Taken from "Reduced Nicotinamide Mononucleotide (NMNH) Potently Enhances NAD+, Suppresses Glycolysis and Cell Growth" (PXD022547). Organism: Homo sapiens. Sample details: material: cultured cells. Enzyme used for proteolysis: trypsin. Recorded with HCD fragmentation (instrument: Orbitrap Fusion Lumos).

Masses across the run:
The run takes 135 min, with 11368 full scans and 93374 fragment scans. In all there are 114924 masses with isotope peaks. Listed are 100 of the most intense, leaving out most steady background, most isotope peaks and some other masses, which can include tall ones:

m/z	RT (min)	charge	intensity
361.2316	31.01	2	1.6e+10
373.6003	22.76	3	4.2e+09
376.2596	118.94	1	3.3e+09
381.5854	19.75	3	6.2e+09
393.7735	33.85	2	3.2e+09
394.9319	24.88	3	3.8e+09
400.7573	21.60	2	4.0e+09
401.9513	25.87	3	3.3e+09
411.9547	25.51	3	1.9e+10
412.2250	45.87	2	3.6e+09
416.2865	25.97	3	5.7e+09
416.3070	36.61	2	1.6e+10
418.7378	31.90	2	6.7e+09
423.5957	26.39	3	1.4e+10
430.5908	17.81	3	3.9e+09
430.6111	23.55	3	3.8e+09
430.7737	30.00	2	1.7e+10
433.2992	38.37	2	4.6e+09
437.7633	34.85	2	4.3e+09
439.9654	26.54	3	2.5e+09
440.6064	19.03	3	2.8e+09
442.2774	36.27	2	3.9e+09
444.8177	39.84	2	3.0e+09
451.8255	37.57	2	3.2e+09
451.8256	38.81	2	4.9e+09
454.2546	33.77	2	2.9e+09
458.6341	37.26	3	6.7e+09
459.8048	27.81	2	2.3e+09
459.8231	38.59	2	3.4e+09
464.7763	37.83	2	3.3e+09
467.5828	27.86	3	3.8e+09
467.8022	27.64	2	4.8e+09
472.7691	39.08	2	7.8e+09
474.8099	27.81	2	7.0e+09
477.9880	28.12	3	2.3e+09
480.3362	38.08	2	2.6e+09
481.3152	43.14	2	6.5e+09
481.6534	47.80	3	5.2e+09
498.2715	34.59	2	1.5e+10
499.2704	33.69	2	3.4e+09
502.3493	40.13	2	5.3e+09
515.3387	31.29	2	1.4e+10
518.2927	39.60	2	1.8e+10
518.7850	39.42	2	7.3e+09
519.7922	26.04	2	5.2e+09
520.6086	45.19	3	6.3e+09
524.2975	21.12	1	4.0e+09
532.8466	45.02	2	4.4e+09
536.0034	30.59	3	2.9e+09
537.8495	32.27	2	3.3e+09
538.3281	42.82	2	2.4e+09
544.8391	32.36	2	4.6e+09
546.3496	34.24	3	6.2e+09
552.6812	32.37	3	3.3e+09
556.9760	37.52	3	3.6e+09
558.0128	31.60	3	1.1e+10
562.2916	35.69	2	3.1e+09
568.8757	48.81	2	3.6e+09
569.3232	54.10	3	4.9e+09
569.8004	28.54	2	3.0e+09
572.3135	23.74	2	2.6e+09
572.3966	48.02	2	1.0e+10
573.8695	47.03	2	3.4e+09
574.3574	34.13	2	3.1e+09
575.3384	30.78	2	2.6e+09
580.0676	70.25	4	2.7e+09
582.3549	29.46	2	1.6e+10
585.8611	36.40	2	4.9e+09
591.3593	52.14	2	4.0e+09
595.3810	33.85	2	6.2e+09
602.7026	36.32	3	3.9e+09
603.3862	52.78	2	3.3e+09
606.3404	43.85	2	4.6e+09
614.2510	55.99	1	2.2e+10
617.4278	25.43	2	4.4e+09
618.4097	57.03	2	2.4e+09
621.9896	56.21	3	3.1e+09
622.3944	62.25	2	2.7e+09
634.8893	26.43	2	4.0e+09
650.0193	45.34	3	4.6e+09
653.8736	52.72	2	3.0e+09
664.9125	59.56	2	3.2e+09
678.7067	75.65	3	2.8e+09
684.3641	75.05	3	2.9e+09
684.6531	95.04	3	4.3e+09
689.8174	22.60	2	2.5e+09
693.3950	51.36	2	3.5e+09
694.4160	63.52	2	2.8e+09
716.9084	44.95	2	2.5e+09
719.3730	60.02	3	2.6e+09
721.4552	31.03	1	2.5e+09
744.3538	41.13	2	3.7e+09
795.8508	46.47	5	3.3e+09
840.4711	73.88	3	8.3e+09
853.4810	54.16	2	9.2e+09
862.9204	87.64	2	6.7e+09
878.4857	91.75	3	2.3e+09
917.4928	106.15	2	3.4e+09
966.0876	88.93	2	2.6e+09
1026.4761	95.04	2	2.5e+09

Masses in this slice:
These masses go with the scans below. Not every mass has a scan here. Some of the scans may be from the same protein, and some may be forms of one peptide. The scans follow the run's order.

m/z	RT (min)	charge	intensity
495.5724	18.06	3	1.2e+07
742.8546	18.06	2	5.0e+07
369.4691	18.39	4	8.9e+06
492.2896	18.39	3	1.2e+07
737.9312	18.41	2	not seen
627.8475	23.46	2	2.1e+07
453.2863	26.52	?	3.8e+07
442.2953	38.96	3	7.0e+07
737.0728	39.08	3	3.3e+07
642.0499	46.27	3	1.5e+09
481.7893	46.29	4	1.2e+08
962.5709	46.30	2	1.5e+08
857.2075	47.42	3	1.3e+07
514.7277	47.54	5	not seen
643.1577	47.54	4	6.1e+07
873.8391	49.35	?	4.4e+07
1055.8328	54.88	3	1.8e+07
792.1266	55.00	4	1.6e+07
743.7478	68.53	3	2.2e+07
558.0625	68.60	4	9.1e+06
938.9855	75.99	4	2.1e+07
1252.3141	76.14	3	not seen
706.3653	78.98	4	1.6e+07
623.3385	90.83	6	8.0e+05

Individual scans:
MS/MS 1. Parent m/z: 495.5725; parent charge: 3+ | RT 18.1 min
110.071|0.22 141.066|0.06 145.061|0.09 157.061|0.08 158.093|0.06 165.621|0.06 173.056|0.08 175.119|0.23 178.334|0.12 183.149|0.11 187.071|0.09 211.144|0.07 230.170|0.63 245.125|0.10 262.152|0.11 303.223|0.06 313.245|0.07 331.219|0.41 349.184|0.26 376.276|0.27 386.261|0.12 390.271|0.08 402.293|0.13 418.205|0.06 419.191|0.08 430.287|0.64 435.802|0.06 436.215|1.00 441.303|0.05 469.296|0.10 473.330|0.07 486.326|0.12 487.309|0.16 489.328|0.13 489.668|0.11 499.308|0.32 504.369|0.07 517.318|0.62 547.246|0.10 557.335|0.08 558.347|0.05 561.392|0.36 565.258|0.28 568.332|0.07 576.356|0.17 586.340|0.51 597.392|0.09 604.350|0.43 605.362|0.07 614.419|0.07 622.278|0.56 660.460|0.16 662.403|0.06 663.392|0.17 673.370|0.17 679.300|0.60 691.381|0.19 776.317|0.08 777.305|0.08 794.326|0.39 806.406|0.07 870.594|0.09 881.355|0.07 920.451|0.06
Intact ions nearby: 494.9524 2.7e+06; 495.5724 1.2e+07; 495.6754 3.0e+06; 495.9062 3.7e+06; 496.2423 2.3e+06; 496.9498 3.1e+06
Candidate sequences:
- [TMT6plex]-TVSSSN[Deamidated]GGESSSR (99%)
Source protein: PEST proteolytic signal-containing nuclear protein (PCNP, Q8WW12)
Annotated peaks: internal-N[Deamidated]G-CO (145.061) | y1-NH3 (158.093) | internal-N[Deamidated]G (173.056) | y1 (175.119) | internal-GE (187.071) | cleaved tag (230.170) | y2-NH3 (245.125) | y2 (262.152) | a1 (303.223) | b1 (331.219) | y3 (349.184) | a2 (402.293) | y4-H2O (418.205) | y4-NH3 (419.191) | b2 (430.287) | y4 (436.215) | a3 (489.328) | b3-H2O (499.308) | b3 (517.318) | y5-H2O (547.246) | y5 (565.258) | a4 (576.356) | b4-H2O (586.340) | b4 (604.350) | y6 (622.278) | a5 (663.392) | b5-H2O (673.370) | y7 (679.300) | b5 (691.381) | y8-H2O (776.317) | y8-NH3 (777.305) | y8 (794.326) | b6 (806.406) | y9 (881.355) | b8 (920.451)

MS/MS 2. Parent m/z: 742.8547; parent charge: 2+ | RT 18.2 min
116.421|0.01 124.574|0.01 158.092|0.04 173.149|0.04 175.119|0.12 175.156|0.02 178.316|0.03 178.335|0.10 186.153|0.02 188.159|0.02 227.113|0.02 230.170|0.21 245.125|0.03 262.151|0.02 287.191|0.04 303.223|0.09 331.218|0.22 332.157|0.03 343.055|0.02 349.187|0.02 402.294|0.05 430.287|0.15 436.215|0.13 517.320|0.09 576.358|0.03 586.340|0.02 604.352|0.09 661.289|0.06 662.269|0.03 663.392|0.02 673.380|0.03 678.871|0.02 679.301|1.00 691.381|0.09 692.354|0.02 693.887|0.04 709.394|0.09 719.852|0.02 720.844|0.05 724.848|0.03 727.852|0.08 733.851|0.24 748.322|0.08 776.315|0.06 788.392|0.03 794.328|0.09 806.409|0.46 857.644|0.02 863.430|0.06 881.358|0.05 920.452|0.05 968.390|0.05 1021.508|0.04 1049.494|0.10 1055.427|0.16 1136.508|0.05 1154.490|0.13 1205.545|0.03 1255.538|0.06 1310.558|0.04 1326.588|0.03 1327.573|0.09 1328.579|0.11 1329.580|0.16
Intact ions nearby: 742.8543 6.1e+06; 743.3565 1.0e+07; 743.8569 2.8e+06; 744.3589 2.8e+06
The same neutral mass as scan 1, in a different charge state and at about the same time. Shared peaks include scan 1's b8, y1, y2, y3, y4, y7, y8 and y9.
Candidate sequences:
- [TMT6plex]-TVSSSN[Deamidated]GGESSSR (99%)
Source protein: PEST proteolytic signal-containing nuclear protein (PCNP, Q8WW12)
Annotated peaks: y1-NH3 (158.092) | y1 (175.119) | cleaved tag (230.170) | y2-NH3 (245.125) | y2 (262.151) | a1 (303.223) | b1 (331.218) | y3-NH3 (332.157) | y3 (349.187) | a2 (402.294) | b2 (430.287) | y4 (436.215) | b3 (517.320) | a4 (576.358) | b4-H2O (586.340) | b4 (604.352) | y7-H2O (661.289) | y7-NH3 (662.269) | a5 (663.392) | y7 (679.301) | b5 (691.381) | precursor-H2O++ (733.851) | y8-H2O (776.315) | b6-H2O (788.392) | y8 (794.328) | b6 (806.409) | b7 (863.430) | y9 (881.358) | b8 (920.452) | y10 (968.390) | b9 (1049.494) | y11 (1055.427) | y12 (1154.490) | b11-H2O (1205.545)

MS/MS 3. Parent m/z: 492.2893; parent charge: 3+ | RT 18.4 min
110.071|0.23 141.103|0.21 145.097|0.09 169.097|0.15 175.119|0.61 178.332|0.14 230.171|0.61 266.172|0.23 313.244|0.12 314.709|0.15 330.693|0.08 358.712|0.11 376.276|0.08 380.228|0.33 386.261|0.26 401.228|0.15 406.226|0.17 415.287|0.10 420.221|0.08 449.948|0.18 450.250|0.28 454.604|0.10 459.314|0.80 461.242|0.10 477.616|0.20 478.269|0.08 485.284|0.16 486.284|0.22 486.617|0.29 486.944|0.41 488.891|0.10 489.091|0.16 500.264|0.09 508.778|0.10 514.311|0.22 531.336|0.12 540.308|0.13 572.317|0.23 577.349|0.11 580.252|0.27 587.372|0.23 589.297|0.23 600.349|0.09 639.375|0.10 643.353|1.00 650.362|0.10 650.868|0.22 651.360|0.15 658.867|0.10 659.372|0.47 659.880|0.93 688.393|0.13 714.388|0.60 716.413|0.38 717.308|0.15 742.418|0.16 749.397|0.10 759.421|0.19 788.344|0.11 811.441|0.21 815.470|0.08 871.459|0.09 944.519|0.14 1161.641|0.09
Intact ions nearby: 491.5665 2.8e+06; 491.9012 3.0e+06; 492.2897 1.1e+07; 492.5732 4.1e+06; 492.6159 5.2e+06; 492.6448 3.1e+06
Candidate sequences:
- TK[TMT6plex]QEVEISRR (99%)
Source protein: Ubiquitin carboxyl-terminal hydrolase 10 (USP10, Q14694)
Annotated peaks: y1 (175.119) | cleaved tag (230.171) | y4++ (266.172) | y5++ (330.693) | b4++ (358.712) | y6++ (380.228) | y3-NH3 (401.228) | b2 (459.314) | precursor-H2O+++ (486.284) | precursor-NH3+++ (486.617) | y8-NH3++ (500.264) | y8++ (508.778) | y4-NH3 (514.311) | y4 (531.336) | b3 (587.372) | y5-NH3 (643.353) | b9++ (650.868) | b4 (716.413) | y6-NH3 (742.418) | y7-NH3 (871.459) | b6 (944.519)

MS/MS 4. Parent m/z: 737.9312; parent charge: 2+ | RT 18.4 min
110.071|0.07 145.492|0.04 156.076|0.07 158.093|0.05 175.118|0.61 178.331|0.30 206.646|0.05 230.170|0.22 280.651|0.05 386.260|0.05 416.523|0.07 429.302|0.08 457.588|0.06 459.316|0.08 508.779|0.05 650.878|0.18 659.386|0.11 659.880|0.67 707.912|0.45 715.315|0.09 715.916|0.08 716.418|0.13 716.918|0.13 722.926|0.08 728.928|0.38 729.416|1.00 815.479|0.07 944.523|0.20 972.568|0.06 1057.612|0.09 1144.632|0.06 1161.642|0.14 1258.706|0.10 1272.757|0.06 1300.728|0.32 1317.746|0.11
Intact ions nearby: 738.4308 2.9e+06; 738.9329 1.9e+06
The same neutral mass as scan 3, in a different charge state and at about the same time. Recurring here: scan 3's b2, b4, b6, b9++, y1 and y8++.
Candidate sequences:
- TK[TMT6plex]QEVEISRR (99%)
Source protein: Ubiquitin carboxyl-terminal hydrolase 10 (USP10, Q14694)
Annotated peaks: y1-NH3 (158.093) | y1 (175.118) | cleaved tag (230.170) | b2 (459.316) | y8++ (508.779) | b9++ (650.878) | b4 (716.418) | precursor-H2O++ (728.928) | precursor-NH3++ (729.416) | b5 (815.479) | b6 (944.523) | b7 (1057.612) | b8 (1144.632) | b9 (1300.728)

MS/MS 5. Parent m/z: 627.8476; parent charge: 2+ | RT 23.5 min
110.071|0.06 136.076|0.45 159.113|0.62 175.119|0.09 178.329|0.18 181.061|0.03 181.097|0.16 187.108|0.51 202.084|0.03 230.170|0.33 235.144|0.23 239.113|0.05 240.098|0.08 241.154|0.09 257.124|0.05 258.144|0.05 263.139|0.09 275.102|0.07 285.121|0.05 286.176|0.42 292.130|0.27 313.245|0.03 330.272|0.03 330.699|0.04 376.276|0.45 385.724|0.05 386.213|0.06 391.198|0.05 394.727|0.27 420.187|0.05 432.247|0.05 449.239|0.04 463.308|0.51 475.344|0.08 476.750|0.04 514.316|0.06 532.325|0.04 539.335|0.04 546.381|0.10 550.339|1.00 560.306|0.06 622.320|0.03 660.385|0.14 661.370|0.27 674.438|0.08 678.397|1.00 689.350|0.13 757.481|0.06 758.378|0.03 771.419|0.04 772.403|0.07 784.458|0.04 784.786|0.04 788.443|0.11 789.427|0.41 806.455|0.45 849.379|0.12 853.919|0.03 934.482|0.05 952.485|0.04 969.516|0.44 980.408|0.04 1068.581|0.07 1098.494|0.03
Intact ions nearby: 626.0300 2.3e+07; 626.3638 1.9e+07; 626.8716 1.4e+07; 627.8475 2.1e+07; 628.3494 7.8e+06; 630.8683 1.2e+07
Candidate sequences:
- SVVYQQSSK[TMT6plex] (99%)
Source protein: Ubiquitin carboxyl-terminal hydrolase 10 (USP10, Q14694)
Annotated peaks: imm(Y) (136.076) | a2 (159.113) | b2 (187.108) | cleaved tag (230.170) | internal-VY-CO (235.144) | internal-QQ (257.124) | internal-VY (263.139) | b3 (286.176) | internal-YQ (292.130) | y4-H2O++ (330.699) | y1 (376.276) | internal-VYQ (391.198) | y5-H2O++ (394.727) | internal-YQQ (420.187) | b4 (449.239) | y2 (463.308) | y6-NH3++ (476.750) | y3-H2O (532.325) | y3 (550.339) | y4-H2O (660.385) | y4-NH3 (661.370) | y4 (678.397) | y5-H2O (788.443) | y5-NH3 (789.427) | y5 (806.455) | y6-NH3 (952.485) | y6 (969.516) | y7 (1068.581)

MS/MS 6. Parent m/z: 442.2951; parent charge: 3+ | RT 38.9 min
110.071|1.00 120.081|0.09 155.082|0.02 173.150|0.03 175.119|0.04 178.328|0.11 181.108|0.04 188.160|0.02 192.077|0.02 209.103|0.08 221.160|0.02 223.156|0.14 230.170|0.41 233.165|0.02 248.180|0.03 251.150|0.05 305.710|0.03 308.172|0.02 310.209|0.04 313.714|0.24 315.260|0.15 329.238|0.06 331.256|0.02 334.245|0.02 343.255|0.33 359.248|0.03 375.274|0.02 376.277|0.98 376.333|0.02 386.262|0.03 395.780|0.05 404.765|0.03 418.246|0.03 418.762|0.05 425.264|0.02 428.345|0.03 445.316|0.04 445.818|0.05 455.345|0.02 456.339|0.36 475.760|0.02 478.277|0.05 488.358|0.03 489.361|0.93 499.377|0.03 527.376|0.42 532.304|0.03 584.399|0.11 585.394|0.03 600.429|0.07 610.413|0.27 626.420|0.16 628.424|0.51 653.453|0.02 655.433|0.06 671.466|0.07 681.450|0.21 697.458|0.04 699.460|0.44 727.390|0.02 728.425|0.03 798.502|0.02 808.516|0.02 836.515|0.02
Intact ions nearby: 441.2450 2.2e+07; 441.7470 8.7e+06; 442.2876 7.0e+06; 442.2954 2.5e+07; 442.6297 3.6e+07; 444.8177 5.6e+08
Candidate sequences:
- [TMT6plex]-IIATAHIK[TMT6plex] (99%)
Source protein: Proton-coupled zinc antiporter SLC30A1 (SLC30A1, Q9Y6M5)
Annotated peaks: imm(H) (110.071) | internal-AH-CO (181.108) | internal-AH (209.103) | internal-HI-CO (223.156) | cleaved tag (230.170) | internal-HI (251.150) | y3++ (313.714) | a1 (315.260) | b1 (343.255) | y1-NH3 (359.248) | y1 (376.277) | b6++ (418.762) | a2 (428.345) | b2 (456.339) | y2 (489.361) | a3 (499.377) | b3 (527.376) | a4 (600.429) | b4-H2O (610.413) | y3 (626.420) | b4 (628.424) | a5 (671.466) | b5-H2O (681.450) | y4 (697.458) | b5 (699.460) | y5 (798.502) | b6 (836.515)

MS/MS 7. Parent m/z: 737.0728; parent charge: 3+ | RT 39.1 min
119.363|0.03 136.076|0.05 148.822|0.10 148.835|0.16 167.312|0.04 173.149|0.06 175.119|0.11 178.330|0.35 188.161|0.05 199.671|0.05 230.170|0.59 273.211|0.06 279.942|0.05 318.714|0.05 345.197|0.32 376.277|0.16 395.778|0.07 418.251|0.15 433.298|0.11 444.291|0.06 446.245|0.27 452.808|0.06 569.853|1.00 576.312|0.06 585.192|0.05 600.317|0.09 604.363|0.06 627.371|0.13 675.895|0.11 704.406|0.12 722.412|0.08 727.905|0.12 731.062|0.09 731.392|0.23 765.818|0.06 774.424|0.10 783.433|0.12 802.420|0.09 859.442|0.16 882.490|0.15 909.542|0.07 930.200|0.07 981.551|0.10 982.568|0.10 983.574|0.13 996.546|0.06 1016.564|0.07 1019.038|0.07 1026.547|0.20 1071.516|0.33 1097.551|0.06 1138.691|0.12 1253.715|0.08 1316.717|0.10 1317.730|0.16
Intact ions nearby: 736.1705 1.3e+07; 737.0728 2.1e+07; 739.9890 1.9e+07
Candidate sequences:
- [TMT6plex]-DTPTSAGPN[Deamidated]SFNK[TMT6plex]GK[TMT6plex] (99%)
Source protein: PEST proteolytic signal-containing nuclear protein (PCNP, Q8WW12)
Annotated peaks: cleaved tag (230.170) | b1 (345.197) | y1 (376.277) | y3++ (395.778) | a2 (418.251) | y2 (433.298) | y4-NH3++ (444.291) | b2 (446.245) | y4++ (452.808) | y6++ (569.853) | y7++ (627.371) | y8++ (675.895) | y9++ (704.406) | precursor-H2O+++ (731.062) | precursor-NH3+++ (731.392) | y11-H2O++ (774.424) | y11++ (783.433) | b6 (802.420) | b7 (859.442) | y13++ (882.490) | b9 (1071.516) | y6 (1138.691) | y7 (1253.715)

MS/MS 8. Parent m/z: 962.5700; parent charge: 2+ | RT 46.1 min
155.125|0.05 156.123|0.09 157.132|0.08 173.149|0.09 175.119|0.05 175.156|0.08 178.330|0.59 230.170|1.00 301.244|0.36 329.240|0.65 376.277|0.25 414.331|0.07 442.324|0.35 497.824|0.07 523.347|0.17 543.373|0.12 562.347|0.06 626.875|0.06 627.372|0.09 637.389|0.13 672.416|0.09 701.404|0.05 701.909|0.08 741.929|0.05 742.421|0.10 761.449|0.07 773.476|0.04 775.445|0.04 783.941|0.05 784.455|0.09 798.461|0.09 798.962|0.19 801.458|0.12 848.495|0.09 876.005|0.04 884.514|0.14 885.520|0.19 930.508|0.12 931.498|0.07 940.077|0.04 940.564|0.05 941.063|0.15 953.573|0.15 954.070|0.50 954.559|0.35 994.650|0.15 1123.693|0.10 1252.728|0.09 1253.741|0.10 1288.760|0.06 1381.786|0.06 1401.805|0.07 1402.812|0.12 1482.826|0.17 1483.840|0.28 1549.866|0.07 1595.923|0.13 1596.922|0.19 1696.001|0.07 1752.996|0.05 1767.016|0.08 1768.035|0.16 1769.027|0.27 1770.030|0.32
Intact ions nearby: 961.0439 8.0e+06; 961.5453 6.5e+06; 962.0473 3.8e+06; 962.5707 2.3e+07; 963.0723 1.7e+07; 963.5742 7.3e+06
Candidate sequences:
- [TMT6plex]-VITEEEK[TMT6plex]NFK[TMT6plex] (99%)
Source protein: Large ribosomal subunit protein eL13 (RPL13, P26373)
Annotated peaks: cleaved tag (230.170) | a1 (301.244) | b1 (329.240) | y1 (376.277) | a2 (414.331) | b2 (442.324) | y2 (523.347) | b3 (543.373) | y5++ (562.347) | y6++ (626.875) | y3 (637.389) | b4 (672.416) | b8++ (701.404) | b8++ isotope (701.909) | y9++ (798.461) | b5 (801.458) | b6 (930.508) | precursor-H2O++ (953.573) | precursor-NH3++ (954.070) | y4 (994.650) | y5 (1123.693) | y6 (1252.728) | y6 isotope (1253.741) | y7 (1381.786) | b8 (1401.805) | y8 (1482.826) | y8 isotope (1483.840) | y9 (1595.923) | y9 isotope (1596.922)

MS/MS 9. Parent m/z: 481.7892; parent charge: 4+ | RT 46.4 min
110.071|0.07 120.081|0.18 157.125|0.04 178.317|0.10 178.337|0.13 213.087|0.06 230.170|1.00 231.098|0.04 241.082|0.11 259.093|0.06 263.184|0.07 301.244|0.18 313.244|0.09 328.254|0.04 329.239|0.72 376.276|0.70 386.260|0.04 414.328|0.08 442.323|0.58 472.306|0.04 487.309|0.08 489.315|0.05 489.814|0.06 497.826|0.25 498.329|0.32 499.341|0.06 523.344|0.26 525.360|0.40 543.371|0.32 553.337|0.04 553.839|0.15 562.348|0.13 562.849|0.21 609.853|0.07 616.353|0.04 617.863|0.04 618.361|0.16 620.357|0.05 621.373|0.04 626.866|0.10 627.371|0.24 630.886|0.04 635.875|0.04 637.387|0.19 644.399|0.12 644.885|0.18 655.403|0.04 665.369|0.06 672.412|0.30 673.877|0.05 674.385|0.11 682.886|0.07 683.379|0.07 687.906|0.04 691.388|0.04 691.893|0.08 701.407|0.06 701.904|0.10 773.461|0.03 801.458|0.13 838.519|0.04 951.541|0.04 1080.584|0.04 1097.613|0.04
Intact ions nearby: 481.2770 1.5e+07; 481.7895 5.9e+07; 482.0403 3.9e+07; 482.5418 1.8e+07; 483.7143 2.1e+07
The same neutral mass as scan 8, in a different charge state and at about the same time. Recurring here: that scan's b4, b5, b8++, y1, y2, y3, y5++ and y6++.
Candidate sequences:
- [TMT6plex]-VITEEEK[TMT6plex]NFK[TMT6plex] (99%)
Source protein: Large ribosomal subunit protein eL13 (RPL13, P26373)
Annotated peaks: imm(F) (120.081) | internal-TE-H2O (213.087) | cleaved tag (230.170) | internal-TE (231.098) | internal-EE-H2O (241.082) | internal-EE (259.093) | a1 (301.244) | b1 (329.239) | y1 (376.276) | a2 (414.328) | b2 (442.323) | internal-K[TMT6plex]N (472.306) | internal-EK[TMT6plex] (487.309) | y4-NH3++ (489.315) | y4++ (497.826) | y2 (523.344) | b3-H2O (525.360) | b3 (543.371) | y5-H2O++ (553.337) | y5-NH3++ (553.839) | y5++ (562.348) | internal-EEK[TMT6plex] (616.353) | y6-H2O++ (617.863) | y6-NH3++ (618.361) | y3-NH3 (620.357) | y6++ (626.866) | y3 (637.387) | b4 (672.412) | y7++ (691.388) | b8++ (701.407) | b8++ isotope (701.904) | a5 (773.461) | b5 (801.458)

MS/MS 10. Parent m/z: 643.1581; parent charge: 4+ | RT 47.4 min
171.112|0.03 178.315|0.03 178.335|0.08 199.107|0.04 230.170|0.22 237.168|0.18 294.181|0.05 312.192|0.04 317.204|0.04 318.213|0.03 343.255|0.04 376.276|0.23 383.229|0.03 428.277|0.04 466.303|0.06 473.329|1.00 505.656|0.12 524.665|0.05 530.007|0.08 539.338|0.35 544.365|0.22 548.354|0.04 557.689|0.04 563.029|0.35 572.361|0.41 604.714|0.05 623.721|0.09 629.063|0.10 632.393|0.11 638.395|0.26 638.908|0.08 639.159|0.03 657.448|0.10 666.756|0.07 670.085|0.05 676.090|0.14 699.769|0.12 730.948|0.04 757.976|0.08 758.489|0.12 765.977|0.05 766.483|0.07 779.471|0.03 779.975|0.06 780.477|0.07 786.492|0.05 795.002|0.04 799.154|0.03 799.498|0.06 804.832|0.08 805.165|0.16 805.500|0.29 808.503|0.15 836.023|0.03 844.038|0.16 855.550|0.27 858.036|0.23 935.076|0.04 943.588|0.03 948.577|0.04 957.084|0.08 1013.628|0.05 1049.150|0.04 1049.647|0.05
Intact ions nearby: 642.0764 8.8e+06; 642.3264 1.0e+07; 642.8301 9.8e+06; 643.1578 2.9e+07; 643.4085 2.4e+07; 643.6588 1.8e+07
Candidate sequences:
- [TMT6plex]-LGSSK[TMT6plex]PK[TMT6plex]ETVPTLAPK[TMT6plex] (99%)
Source protein: PEST proteolytic signal-containing nuclear protein (PCNP, Q8WW12)
Annotated peaks: internal-PT-CO (171.112) | internal-PT (199.107) | cleaved tag (230.170) | y2++ (237.168) | internal-PTL-H2O (294.181) | internal-PTL (312.192) | b1 (343.255) | y1 (376.276) | internal-PTLA (383.229) | y6++ (428.277) | b5++ (466.303) | y2 (473.329) | b8+++ (505.656) | b9+++ (539.338) | y3 (544.365) | b10+++ (572.361) | b11+++ (604.714) | b12+++ (638.395) | precursor-NH3++++ (638.908) | precursor-NH3++++ isotope (639.159) | y4 (657.448) | b13+++ (676.090) | b14+++ (699.769) | b8++ (757.976) | b9-H2O++ (799.498) | b9++ (808.503) | y6 (855.550) | b10++ (858.036) | b12-NH3++ (948.577) | b12++ (957.084) | b13++ (1013.628) | b14++ (1049.150) | b14++ isotope (1049.647)

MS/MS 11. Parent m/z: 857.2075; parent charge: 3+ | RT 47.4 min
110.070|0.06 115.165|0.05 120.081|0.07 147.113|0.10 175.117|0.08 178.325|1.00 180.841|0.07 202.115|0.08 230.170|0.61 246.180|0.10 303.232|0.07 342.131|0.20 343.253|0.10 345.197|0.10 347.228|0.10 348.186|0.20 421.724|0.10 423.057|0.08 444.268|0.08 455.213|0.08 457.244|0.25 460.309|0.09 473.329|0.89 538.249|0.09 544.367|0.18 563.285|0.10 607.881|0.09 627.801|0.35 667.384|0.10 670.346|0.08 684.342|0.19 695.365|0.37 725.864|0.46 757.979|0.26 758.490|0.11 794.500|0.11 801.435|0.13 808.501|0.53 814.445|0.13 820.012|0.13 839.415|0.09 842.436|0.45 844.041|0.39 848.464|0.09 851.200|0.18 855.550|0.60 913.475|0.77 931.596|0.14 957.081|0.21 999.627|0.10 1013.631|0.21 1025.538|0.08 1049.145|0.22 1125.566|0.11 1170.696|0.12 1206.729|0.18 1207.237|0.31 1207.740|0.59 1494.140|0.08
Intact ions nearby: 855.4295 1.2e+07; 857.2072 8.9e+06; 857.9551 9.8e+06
Same neutral mass as scan 10, at another charge and at about the same time. The peaks in common include that scan's b8++, b9++, b12++, b13++, b14++, y2, y3 and y6.
Candidate sequences:
- [TMT6plex]-LGSSK[TMT6plex]PK[TMT6plex]ETVPTLAPK[TMT6plex] (99%)
Source protein: PEST proteolytic signal-containing nuclear protein (PCNP, Q8WW12)
Annotated peaks: cleaved tag (230.170) | b1 (343.253) | y2 (473.329) | y3 (544.367) | b8++ (757.979) | y5 (758.490) | b9++ (808.501) | y11++ (820.012) | precursor-H2O+++ (851.200) | y6 (855.550) | b5 (931.596) | b12++ (957.081) | b13++ (1013.631) | b14++ (1049.145)

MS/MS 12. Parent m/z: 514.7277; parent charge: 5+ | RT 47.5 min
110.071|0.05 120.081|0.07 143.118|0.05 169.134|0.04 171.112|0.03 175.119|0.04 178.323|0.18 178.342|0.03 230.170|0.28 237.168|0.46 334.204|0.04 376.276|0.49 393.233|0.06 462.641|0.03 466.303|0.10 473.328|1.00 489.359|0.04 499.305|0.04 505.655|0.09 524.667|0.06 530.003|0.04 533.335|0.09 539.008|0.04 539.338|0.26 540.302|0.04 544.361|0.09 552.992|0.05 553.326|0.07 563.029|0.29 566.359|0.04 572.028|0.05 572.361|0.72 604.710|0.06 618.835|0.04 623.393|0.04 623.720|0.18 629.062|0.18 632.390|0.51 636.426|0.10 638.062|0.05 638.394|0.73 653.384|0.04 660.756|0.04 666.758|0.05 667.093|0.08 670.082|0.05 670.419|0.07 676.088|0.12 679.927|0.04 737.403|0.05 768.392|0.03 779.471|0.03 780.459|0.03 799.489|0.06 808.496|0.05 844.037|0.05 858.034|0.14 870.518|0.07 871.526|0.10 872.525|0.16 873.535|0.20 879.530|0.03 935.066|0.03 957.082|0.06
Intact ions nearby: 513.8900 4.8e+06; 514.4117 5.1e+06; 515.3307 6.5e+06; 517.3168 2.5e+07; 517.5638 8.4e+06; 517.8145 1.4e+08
Same neutral mass as scan 10, in a different charge state and at about the same time. Recurring here: that scan's b11+++, b12++, b12+++, b13+++, y1, y2, y2++ and y3.
Candidate sequences:
- [TMT6plex]-LGSSK[TMT6plex]PK[TMT6plex]ETVPTLAPK[TMT6plex] (99%)
Source protein: PEST proteolytic signal-containing nuclear protein (PCNP, Q8WW12)
Annotated peaks: cleaved tag (230.170) | y2++ (237.168) | y1 (376.276) | b7+++ (462.641) | b5++ (466.303) | y2 (473.328) | b8+++ (505.655) | b9+++ (539.338) | y3 (544.361) | b10+++ (572.361) | b11+++ (604.710) | b12+++ (638.394) | b13+++ (676.088) | b9++ (808.496) | b10++ (858.034) | b12++ (957.082)

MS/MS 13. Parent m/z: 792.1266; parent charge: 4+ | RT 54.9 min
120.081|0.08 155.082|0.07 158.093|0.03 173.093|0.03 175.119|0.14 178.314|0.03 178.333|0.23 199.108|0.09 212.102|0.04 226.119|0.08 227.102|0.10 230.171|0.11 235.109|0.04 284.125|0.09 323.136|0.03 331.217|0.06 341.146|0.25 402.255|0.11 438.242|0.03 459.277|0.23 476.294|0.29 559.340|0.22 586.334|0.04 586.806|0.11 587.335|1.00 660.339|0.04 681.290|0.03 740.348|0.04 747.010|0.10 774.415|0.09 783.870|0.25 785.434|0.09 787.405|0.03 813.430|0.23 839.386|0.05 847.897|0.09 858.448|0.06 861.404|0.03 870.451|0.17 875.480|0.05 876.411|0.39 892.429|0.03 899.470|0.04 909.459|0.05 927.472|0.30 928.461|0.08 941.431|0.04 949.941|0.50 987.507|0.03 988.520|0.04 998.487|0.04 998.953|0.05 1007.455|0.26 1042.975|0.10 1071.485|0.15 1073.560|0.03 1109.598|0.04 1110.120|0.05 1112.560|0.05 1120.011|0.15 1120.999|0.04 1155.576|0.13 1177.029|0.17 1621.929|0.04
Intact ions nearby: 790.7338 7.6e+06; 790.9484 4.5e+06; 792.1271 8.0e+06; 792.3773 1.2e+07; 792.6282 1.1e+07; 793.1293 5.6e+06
Candidate sequences:
- [TMT6plex]-TAGQPEGGPGADFGQSC[Carbamidomethyl]FPAEAGRDTLSR (99%)
Source protein: Ubiquitin carboxyl-terminal hydrolase 10 (USP10, Q14694)
Annotated peaks: imm(F) (120.081) | internal-GP (155.082) | y1-NH3 (158.093) | y1 (175.119) | internal-PE-CO (199.108) | internal-GGP (212.102) | internal-QP (226.119) | internal-PE (227.102) | cleaved tag (230.171) | internal-PEG (284.125) | b1 (331.217) | internal-PEGG (341.146) | b2 (402.255) | y8++ (438.242) | b3 (459.277) | a4 (559.340) | y11++ (586.806) | b4 (587.335) | y12++ (660.339) | y13++ (740.348) | y21+++ (747.010) | y14++ (783.870) | a6 (785.434) | y7-NH3 (787.405) | b6 (813.430) | y15-NH3++ (839.386) | y15++ (847.897) | y8-NH3 (858.448) | b7 (870.451) | y16++ (876.411) | b8-H2O (909.459) | b8 (927.472) | y17-NH3++ (941.431) | y17++ (949.941) | y18-NH3++ (998.953) | y18++ (1007.455) | y19++ (1042.975) | y20++ (1071.485) | y21++ (1120.011) | y11-NH3 (1155.576) | y23++ (1177.029)

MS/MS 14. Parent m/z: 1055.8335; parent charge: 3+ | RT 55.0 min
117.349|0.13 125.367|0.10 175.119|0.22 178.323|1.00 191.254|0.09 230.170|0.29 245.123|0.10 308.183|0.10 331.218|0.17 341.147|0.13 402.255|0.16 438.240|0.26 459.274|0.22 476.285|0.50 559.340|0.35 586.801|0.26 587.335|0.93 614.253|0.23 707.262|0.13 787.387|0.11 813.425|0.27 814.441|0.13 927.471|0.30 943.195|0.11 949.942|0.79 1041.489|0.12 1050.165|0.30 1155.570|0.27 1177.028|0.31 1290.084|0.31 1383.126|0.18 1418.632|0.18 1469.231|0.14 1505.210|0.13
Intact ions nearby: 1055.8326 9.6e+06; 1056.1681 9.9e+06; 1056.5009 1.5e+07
Same neutral mass as scan 13, at another charge and at about the same time. The peaks in common include scan 13's b4, b6, b8, y1, y8++, y11++, y17++ and y23++.
Candidate sequences:
- [TMT6plex]-TAGQPEGGPGADFGQSC[Carbamidomethyl]FPAEAGRDTLSR (90%)
Source protein: Ubiquitin carboxyl-terminal hydrolase 10 (USP10, Q14694)
Annotated peaks: y1 (175.119) | cleaved tag (230.170) | y2-NH3 (245.123) | b1 (331.218) | internal-PEGG (341.147) | b2 (402.255) | y8++ (438.240) | b3 (459.274) | y4 (476.285) | a4 (559.340) | y11++ (586.801) | b4 (587.335) | b6 (813.425) | b8 (927.471) | y17++ (949.942) | precursor-NH3+++ (1050.165) | y11-NH3 (1155.570) | y23++ (1177.028) | y25++ (1290.084)

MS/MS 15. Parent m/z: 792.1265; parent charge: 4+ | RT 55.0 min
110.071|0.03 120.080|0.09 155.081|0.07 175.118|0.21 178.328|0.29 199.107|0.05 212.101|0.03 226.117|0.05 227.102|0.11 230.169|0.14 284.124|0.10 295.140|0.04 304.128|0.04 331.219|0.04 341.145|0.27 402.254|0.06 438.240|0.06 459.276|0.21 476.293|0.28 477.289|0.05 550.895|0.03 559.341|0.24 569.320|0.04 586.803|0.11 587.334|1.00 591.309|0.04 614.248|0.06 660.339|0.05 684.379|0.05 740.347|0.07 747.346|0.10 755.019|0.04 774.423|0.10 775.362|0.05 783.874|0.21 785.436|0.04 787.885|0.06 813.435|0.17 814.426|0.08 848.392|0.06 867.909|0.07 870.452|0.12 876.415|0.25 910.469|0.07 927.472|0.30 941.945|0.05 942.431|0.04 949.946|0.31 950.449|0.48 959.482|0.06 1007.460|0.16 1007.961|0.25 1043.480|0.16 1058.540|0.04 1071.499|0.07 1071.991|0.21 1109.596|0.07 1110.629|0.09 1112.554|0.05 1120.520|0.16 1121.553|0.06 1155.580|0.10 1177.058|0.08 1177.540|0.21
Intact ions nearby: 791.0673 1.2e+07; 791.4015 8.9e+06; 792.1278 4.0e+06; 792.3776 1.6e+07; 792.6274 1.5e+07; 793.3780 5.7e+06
Same precursor as scan 13 and at about the same time. Shared peaks include scan 13's y11++, y12++, y13++, y14++, y16++, y17++, y18++ and y20++.
Candidate sequences:
- [TMT6plex]-TAGQPEGGPGADFGQSC[Carbamidomethyl]FPAEAGRDTLSR (99%)
Source protein: Ubiquitin carboxyl-terminal hydrolase 10 (USP10, Q14694)
Annotated peaks: imm(F) (120.080) | internal-GP (155.081) | y1 (175.118) | internal-PE-CO (199.107) | internal-QP (226.117) | internal-PE (227.102) | cleaved tag (230.169) | internal-PEG (284.124) | b1 (331.219) | internal-PEGG (341.145) | b2 (402.254) | y8++ (438.240) | b3 (459.276) | a4 (559.341) | b4-H2O (569.320) | y11++ (586.803) | b4 (587.334) | y5 (591.309) | y12++ (660.339) | b5 (684.379) | y13++ (740.347) | y14-NH3++ (775.362) | y14++ (783.874) | a6 (785.436) | precursor-NH3++++ (787.885) | b6 (813.435) | y16-NH3++ (867.909) | b7 (870.452) | y16++ (876.415) | b8 (927.472) | y17++ (949.946) | y17++ isotope (950.449) | y18++ (1007.460) | y18++ isotope (1007.961) | y10-NH3 (1058.540) | y20++ (1071.499) | y11-NH3 (1155.580)

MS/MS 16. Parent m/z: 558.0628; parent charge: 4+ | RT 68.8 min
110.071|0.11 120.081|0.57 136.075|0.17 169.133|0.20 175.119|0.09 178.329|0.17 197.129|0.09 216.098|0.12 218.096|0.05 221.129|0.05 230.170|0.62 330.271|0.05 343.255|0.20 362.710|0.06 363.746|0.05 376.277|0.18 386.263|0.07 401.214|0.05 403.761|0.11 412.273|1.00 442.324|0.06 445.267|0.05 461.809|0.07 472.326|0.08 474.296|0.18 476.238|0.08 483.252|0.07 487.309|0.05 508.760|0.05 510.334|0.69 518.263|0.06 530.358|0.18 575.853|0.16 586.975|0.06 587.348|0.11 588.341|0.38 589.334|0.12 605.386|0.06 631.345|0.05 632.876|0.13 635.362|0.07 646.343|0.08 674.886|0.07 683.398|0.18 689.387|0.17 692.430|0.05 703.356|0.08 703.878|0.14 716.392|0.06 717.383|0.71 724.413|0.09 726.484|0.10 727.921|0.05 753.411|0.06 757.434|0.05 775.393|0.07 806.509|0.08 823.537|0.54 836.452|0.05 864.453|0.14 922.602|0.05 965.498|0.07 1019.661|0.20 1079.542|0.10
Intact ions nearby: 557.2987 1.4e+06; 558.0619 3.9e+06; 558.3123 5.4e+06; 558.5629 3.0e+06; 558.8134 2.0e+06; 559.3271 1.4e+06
Candidate sequences:
- [TMT6plex]-LMNEFTNMPVPPK[TMT6plex]PR (99%)
Source protein: Ubiquitin carboxyl-terminal hydrolase 10 (USP10, Q14694)
Annotated peaks: imm(F) (120.081) | internal-PV-CO (169.133) | y1 (175.119) | internal-PV (197.129) | internal-TN (216.098) | cleaved tag (230.170) | b1 (343.255) | y4++ (363.746) | y5-NH3++ (403.761) | y5++ (412.273) | y6++ (461.809) | b2 (474.296) | y7++ (510.334) | y8++ (575.853) | b3 (588.341) | y9++ (632.876) | y10-NH3++ (674.886) | y10++ (683.398) | a4 (689.387) | b4 (717.383) | y4 (726.484) | y5-NH3 (806.509) | y5 (823.537) | a5 (836.452) | b5 (864.453) | y6 (922.602) | b6 (965.498) | y7 (1019.661) | b7 (1079.542)

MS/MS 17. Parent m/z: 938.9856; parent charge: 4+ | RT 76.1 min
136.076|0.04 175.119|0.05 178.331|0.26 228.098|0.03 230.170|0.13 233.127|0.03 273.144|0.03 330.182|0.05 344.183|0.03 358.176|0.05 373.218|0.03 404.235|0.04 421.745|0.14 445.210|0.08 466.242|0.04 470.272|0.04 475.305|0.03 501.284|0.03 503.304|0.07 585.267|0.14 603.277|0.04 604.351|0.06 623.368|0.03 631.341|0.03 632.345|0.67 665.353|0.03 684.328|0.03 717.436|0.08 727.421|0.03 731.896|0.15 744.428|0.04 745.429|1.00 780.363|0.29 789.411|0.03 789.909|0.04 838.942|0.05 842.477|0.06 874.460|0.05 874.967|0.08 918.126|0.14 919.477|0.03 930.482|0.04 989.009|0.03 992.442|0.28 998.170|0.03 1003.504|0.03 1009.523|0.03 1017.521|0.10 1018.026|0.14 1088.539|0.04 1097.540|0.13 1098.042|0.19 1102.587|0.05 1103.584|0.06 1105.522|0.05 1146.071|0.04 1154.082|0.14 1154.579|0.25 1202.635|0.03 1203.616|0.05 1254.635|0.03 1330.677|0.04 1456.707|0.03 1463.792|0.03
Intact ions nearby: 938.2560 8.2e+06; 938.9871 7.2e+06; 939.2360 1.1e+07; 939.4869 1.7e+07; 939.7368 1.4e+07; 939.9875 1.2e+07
Candidate sequences:
- [TMT6plex]-SSVELPPYSGTVLC[Carbamidomethyl]GTQAVDK[TMT6plex]LPDGQEYQR (99%)
Source protein: Ubiquitin carboxyl-terminal hydrolase 10 (USP10, Q14694)
Annotated peaks: imm(Y) (136.076) | y1 (175.119) | cleaved tag (230.170) | internal-PPY (358.176) | b2 (404.235) | internal-PPYS (445.210) | y3 (466.242) | a3 (475.305) | b3 (503.304) | internal-PPYSGT (603.277) | a4 (604.351) | b4 (632.345) | a5 (717.436) | b5-H2O (727.421) | y10++ (731.896) | b5 (745.429) | y6 (780.363) | y11++ (789.411) | y11++ isotope (789.909) | y12++ (838.942) | b6 (842.477) | y13++ (874.460) | y13++ isotope (874.967) | y15++ (989.009) | y8 (992.442) | y25+++ (1003.504) | y16++ (1017.521) | y16++ isotope (1018.026) | y17-H2O++ (1088.539) | y17++ (1097.540) | y17++ isotope (1098.042) | b8 (1102.587) | b8 isotope (1103.584) | y9 (1105.522) | y18++ (1154.082) | y18++ isotope (1154.579) | y19++ (1203.616)

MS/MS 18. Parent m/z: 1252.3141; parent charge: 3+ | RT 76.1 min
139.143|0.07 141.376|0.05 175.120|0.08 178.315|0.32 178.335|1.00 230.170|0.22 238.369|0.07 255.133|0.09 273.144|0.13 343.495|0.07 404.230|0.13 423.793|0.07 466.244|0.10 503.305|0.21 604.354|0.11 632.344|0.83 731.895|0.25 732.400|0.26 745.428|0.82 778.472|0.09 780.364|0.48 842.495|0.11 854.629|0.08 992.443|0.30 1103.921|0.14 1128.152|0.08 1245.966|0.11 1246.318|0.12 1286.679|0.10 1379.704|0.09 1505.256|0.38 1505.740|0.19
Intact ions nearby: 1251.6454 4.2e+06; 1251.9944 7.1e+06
Candidate sequences:
- [TMT6plex]-SSVELPPYSGTVLC[Carbamidomethyl]GTQAVDK[TMT6plex]LPDGQEYQR as its M+2 isotope (90%)
Source protein: Ubiquitin carboxyl-terminal hydrolase 10 (USP10, Q14694)
Annotated peaks: y1 (175.120) | cleaved tag (230.170) | b2 (404.230) | y3 (466.244) | b3 (503.305) | a4 (604.354) | b4 (632.344) | y10++ (731.895) | y10++ isotope (732.400) | b5 (745.428) | y6 (780.364) | b6 (842.495) | y8 (992.443) | precursor-NH3+++ (1245.966)

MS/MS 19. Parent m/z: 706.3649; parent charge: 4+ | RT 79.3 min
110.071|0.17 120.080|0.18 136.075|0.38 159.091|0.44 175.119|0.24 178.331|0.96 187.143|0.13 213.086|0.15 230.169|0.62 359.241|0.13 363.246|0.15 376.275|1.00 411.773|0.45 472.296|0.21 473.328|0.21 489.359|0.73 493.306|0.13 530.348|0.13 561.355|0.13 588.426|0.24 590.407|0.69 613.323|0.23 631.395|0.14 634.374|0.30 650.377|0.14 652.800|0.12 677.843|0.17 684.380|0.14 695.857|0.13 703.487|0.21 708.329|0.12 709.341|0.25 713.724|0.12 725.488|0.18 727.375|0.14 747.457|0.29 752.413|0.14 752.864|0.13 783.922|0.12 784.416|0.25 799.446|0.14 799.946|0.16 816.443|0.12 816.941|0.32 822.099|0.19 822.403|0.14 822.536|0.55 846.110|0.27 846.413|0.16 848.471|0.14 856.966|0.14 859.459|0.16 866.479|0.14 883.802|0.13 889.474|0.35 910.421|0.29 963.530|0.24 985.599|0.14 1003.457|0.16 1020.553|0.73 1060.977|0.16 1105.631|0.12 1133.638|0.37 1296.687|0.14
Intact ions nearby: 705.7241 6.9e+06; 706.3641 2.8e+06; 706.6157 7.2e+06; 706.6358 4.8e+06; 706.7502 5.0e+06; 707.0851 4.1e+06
Candidate sequences:
- FTDDDK[TMT6plex]TDHLSWEWNLTIK[TMT6plex] (99%)
Source protein: Rho GDP-dissociation inhibitor 1 (ARHGDIA, P52565)
Annotated peaks: imm(H) (110.071) | imm(F) (120.080) | imm(W) (159.091) | cleaved tag (230.169) | y1 (376.275) | y2 (489.359) | y6-H2O++ (493.306) | y3 (590.407) | b9++ (652.800) | y4 (703.487) | b10++ (709.341) | b11++ (752.864) | b13++ (910.421) | y6-H2O (985.599) | b14++ (1003.457)

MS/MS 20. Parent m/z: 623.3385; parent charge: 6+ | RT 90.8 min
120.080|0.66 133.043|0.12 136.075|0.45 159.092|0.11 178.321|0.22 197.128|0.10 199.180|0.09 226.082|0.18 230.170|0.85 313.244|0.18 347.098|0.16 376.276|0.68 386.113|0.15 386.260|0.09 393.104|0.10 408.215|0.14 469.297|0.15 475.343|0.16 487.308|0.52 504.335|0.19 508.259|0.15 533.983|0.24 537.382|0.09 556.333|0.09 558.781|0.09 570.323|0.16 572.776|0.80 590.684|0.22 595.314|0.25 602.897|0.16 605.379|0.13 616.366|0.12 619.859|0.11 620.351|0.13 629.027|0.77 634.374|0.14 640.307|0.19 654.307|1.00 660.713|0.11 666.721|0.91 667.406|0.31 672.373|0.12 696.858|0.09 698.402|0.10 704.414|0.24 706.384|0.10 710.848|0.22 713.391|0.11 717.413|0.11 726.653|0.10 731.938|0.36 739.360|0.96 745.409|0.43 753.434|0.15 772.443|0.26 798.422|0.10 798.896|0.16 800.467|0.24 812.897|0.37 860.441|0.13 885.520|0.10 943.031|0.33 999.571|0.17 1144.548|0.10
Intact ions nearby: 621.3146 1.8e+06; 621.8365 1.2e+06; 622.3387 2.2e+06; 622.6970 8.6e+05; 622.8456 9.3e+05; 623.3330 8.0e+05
Candidate sequences:
- [TMT6plex]-GRQEDAEEYLGFILN[Deamidated]GLHEEMLNLK[TMT6plex]K[TMT6plex] (98%)
Source protein: Ubiquitin carboxyl-terminal hydrolase 10 (USP10, Q14694)
Annotated peaks: imm(F) (120.080) | imm(Y) (136.075) | cleaved tag (230.170) | y1 (376.276) | b5++ (408.215) | b7++ (508.259) | y9+++ (533.983) | y5++ (537.382) | b8++ (572.776) | y11+++ (590.684) | y6++ (602.897) | y12+++ (629.027) | b9++ (654.307) | y13+++ (666.721) | y14+++ (704.414) | b10++ (710.848) | y8++ (731.938) | b11++ (739.360) | y15+++ (753.434) | y16+++ (772.443) | y9++ (800.467) | b12++ (812.897) | b13-H2O++ (860.441) | y11++ (885.520) | y12++ (943.031) | y13++ (999.571) | b8 (1144.548)

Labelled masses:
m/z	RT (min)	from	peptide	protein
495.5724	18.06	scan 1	[TMT6plex]-TVSSSN[Deamidated]GGESSSR	PCNP
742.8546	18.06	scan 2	[TMT6plex]-TVSSSN[Deamidated]GGESSSR	PCNP
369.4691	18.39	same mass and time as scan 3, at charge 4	TK[TMT6plex]QEVEISRR	USP10
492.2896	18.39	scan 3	TK[TMT6plex]QEVEISRR	USP10
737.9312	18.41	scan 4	TK[TMT6plex]QEVEISRR	USP10
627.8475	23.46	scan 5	SVVYQQSSK[TMT6plex]	USP10
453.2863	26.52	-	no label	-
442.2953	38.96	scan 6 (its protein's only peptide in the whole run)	[TMT6plex]-IIATAHIK[TMT6plex]	SLC30A1 (rests on one peptide)
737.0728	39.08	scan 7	[TMT6plex]-DTPTSAGPN[Deamidated]SFNK[TMT6plex]GK[TMT6plex]	PCNP
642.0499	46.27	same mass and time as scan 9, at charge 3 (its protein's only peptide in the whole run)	[TMT6plex]-VITEEEK[TMT6plex]NFK[TMT6plex]	RPL13 (rests on one peptide)
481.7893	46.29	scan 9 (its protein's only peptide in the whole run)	[TMT6plex]-VITEEEK[TMT6plex]NFK[TMT6plex]	RPL13 (rests on one peptide)
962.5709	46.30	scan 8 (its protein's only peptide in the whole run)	[TMT6plex]-VITEEEK[TMT6plex]NFK[TMT6plex]	RPL13 (rests on one peptide)
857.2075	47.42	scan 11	[TMT6plex]-LGSSK[TMT6plex]PK[TMT6plex]ETVPTLAPK[TMT6plex]	PCNP
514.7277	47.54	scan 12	[TMT6plex]-LGSSK[TMT6plex]PK[TMT6plex]ETVPTLAPK[TMT6plex]	PCNP
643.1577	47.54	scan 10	[TMT6plex]-LGSSK[TMT6plex]PK[TMT6plex]ETVPTLAPK[TMT6plex]	PCNP
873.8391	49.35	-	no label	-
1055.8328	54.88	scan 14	[TMT6plex]-TAGQPEGGPGADFGQSC[Carbamidomethyl]FPAEAGRDTLSR	USP10
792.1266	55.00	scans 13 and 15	[TMT6plex]-TAGQPEGGPGADFGQSC[Carbamidomethyl]FPAEAGRDTLSR	USP10
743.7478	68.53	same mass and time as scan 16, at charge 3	[TMT6plex]-LMNEFTNMPVPPK[TMT6plex]PR	USP10
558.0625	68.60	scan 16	[TMT6plex]-LMNEFTNMPVPPK[TMT6plex]PR	USP10
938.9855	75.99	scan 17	[TMT6plex]-SSVELPPYSGTVLC[Carbamidomethyl]GTQAVDK[TMT6plex]LPDGQEYQR	USP10
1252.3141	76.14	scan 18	[TMT6plex]-SSVELPPYSGTVLC[Carbamidomethyl]GTQAVDK[TMT6plex]LPDGQEYQR as its M+2 isotope	USP10
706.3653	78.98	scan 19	FTDDDK[TMT6plex]TDHLSWEWNLTIK[TMT6plex]	ARHGDIA
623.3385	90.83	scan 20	[TMT6plex]-GRQEDAEEYLGFILN[Deamidated]GLHEEMLNLK[TMT6plex]K[TMT6plex]	USP10

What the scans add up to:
- Scans 1, 2, 7, 10, 11 and 12: 3 peptides of PEST proteolytic signal-containing nuclear protein (PCNP, Q8WW12). These scans cover residues 35-47, 90-105 and 138-152 of its 178 residues.
- Scans 3, 4, 5, 13, 14, 15, 16, 17, 18 and 20: 6 peptides of Ubiquitin carboxyl-terminal hydrolase 10 (USP10, Q14694). These scans cover residues 27-56, 238-266, 468-482, 519-544, 612-620 and 663-672 of its 798 residues.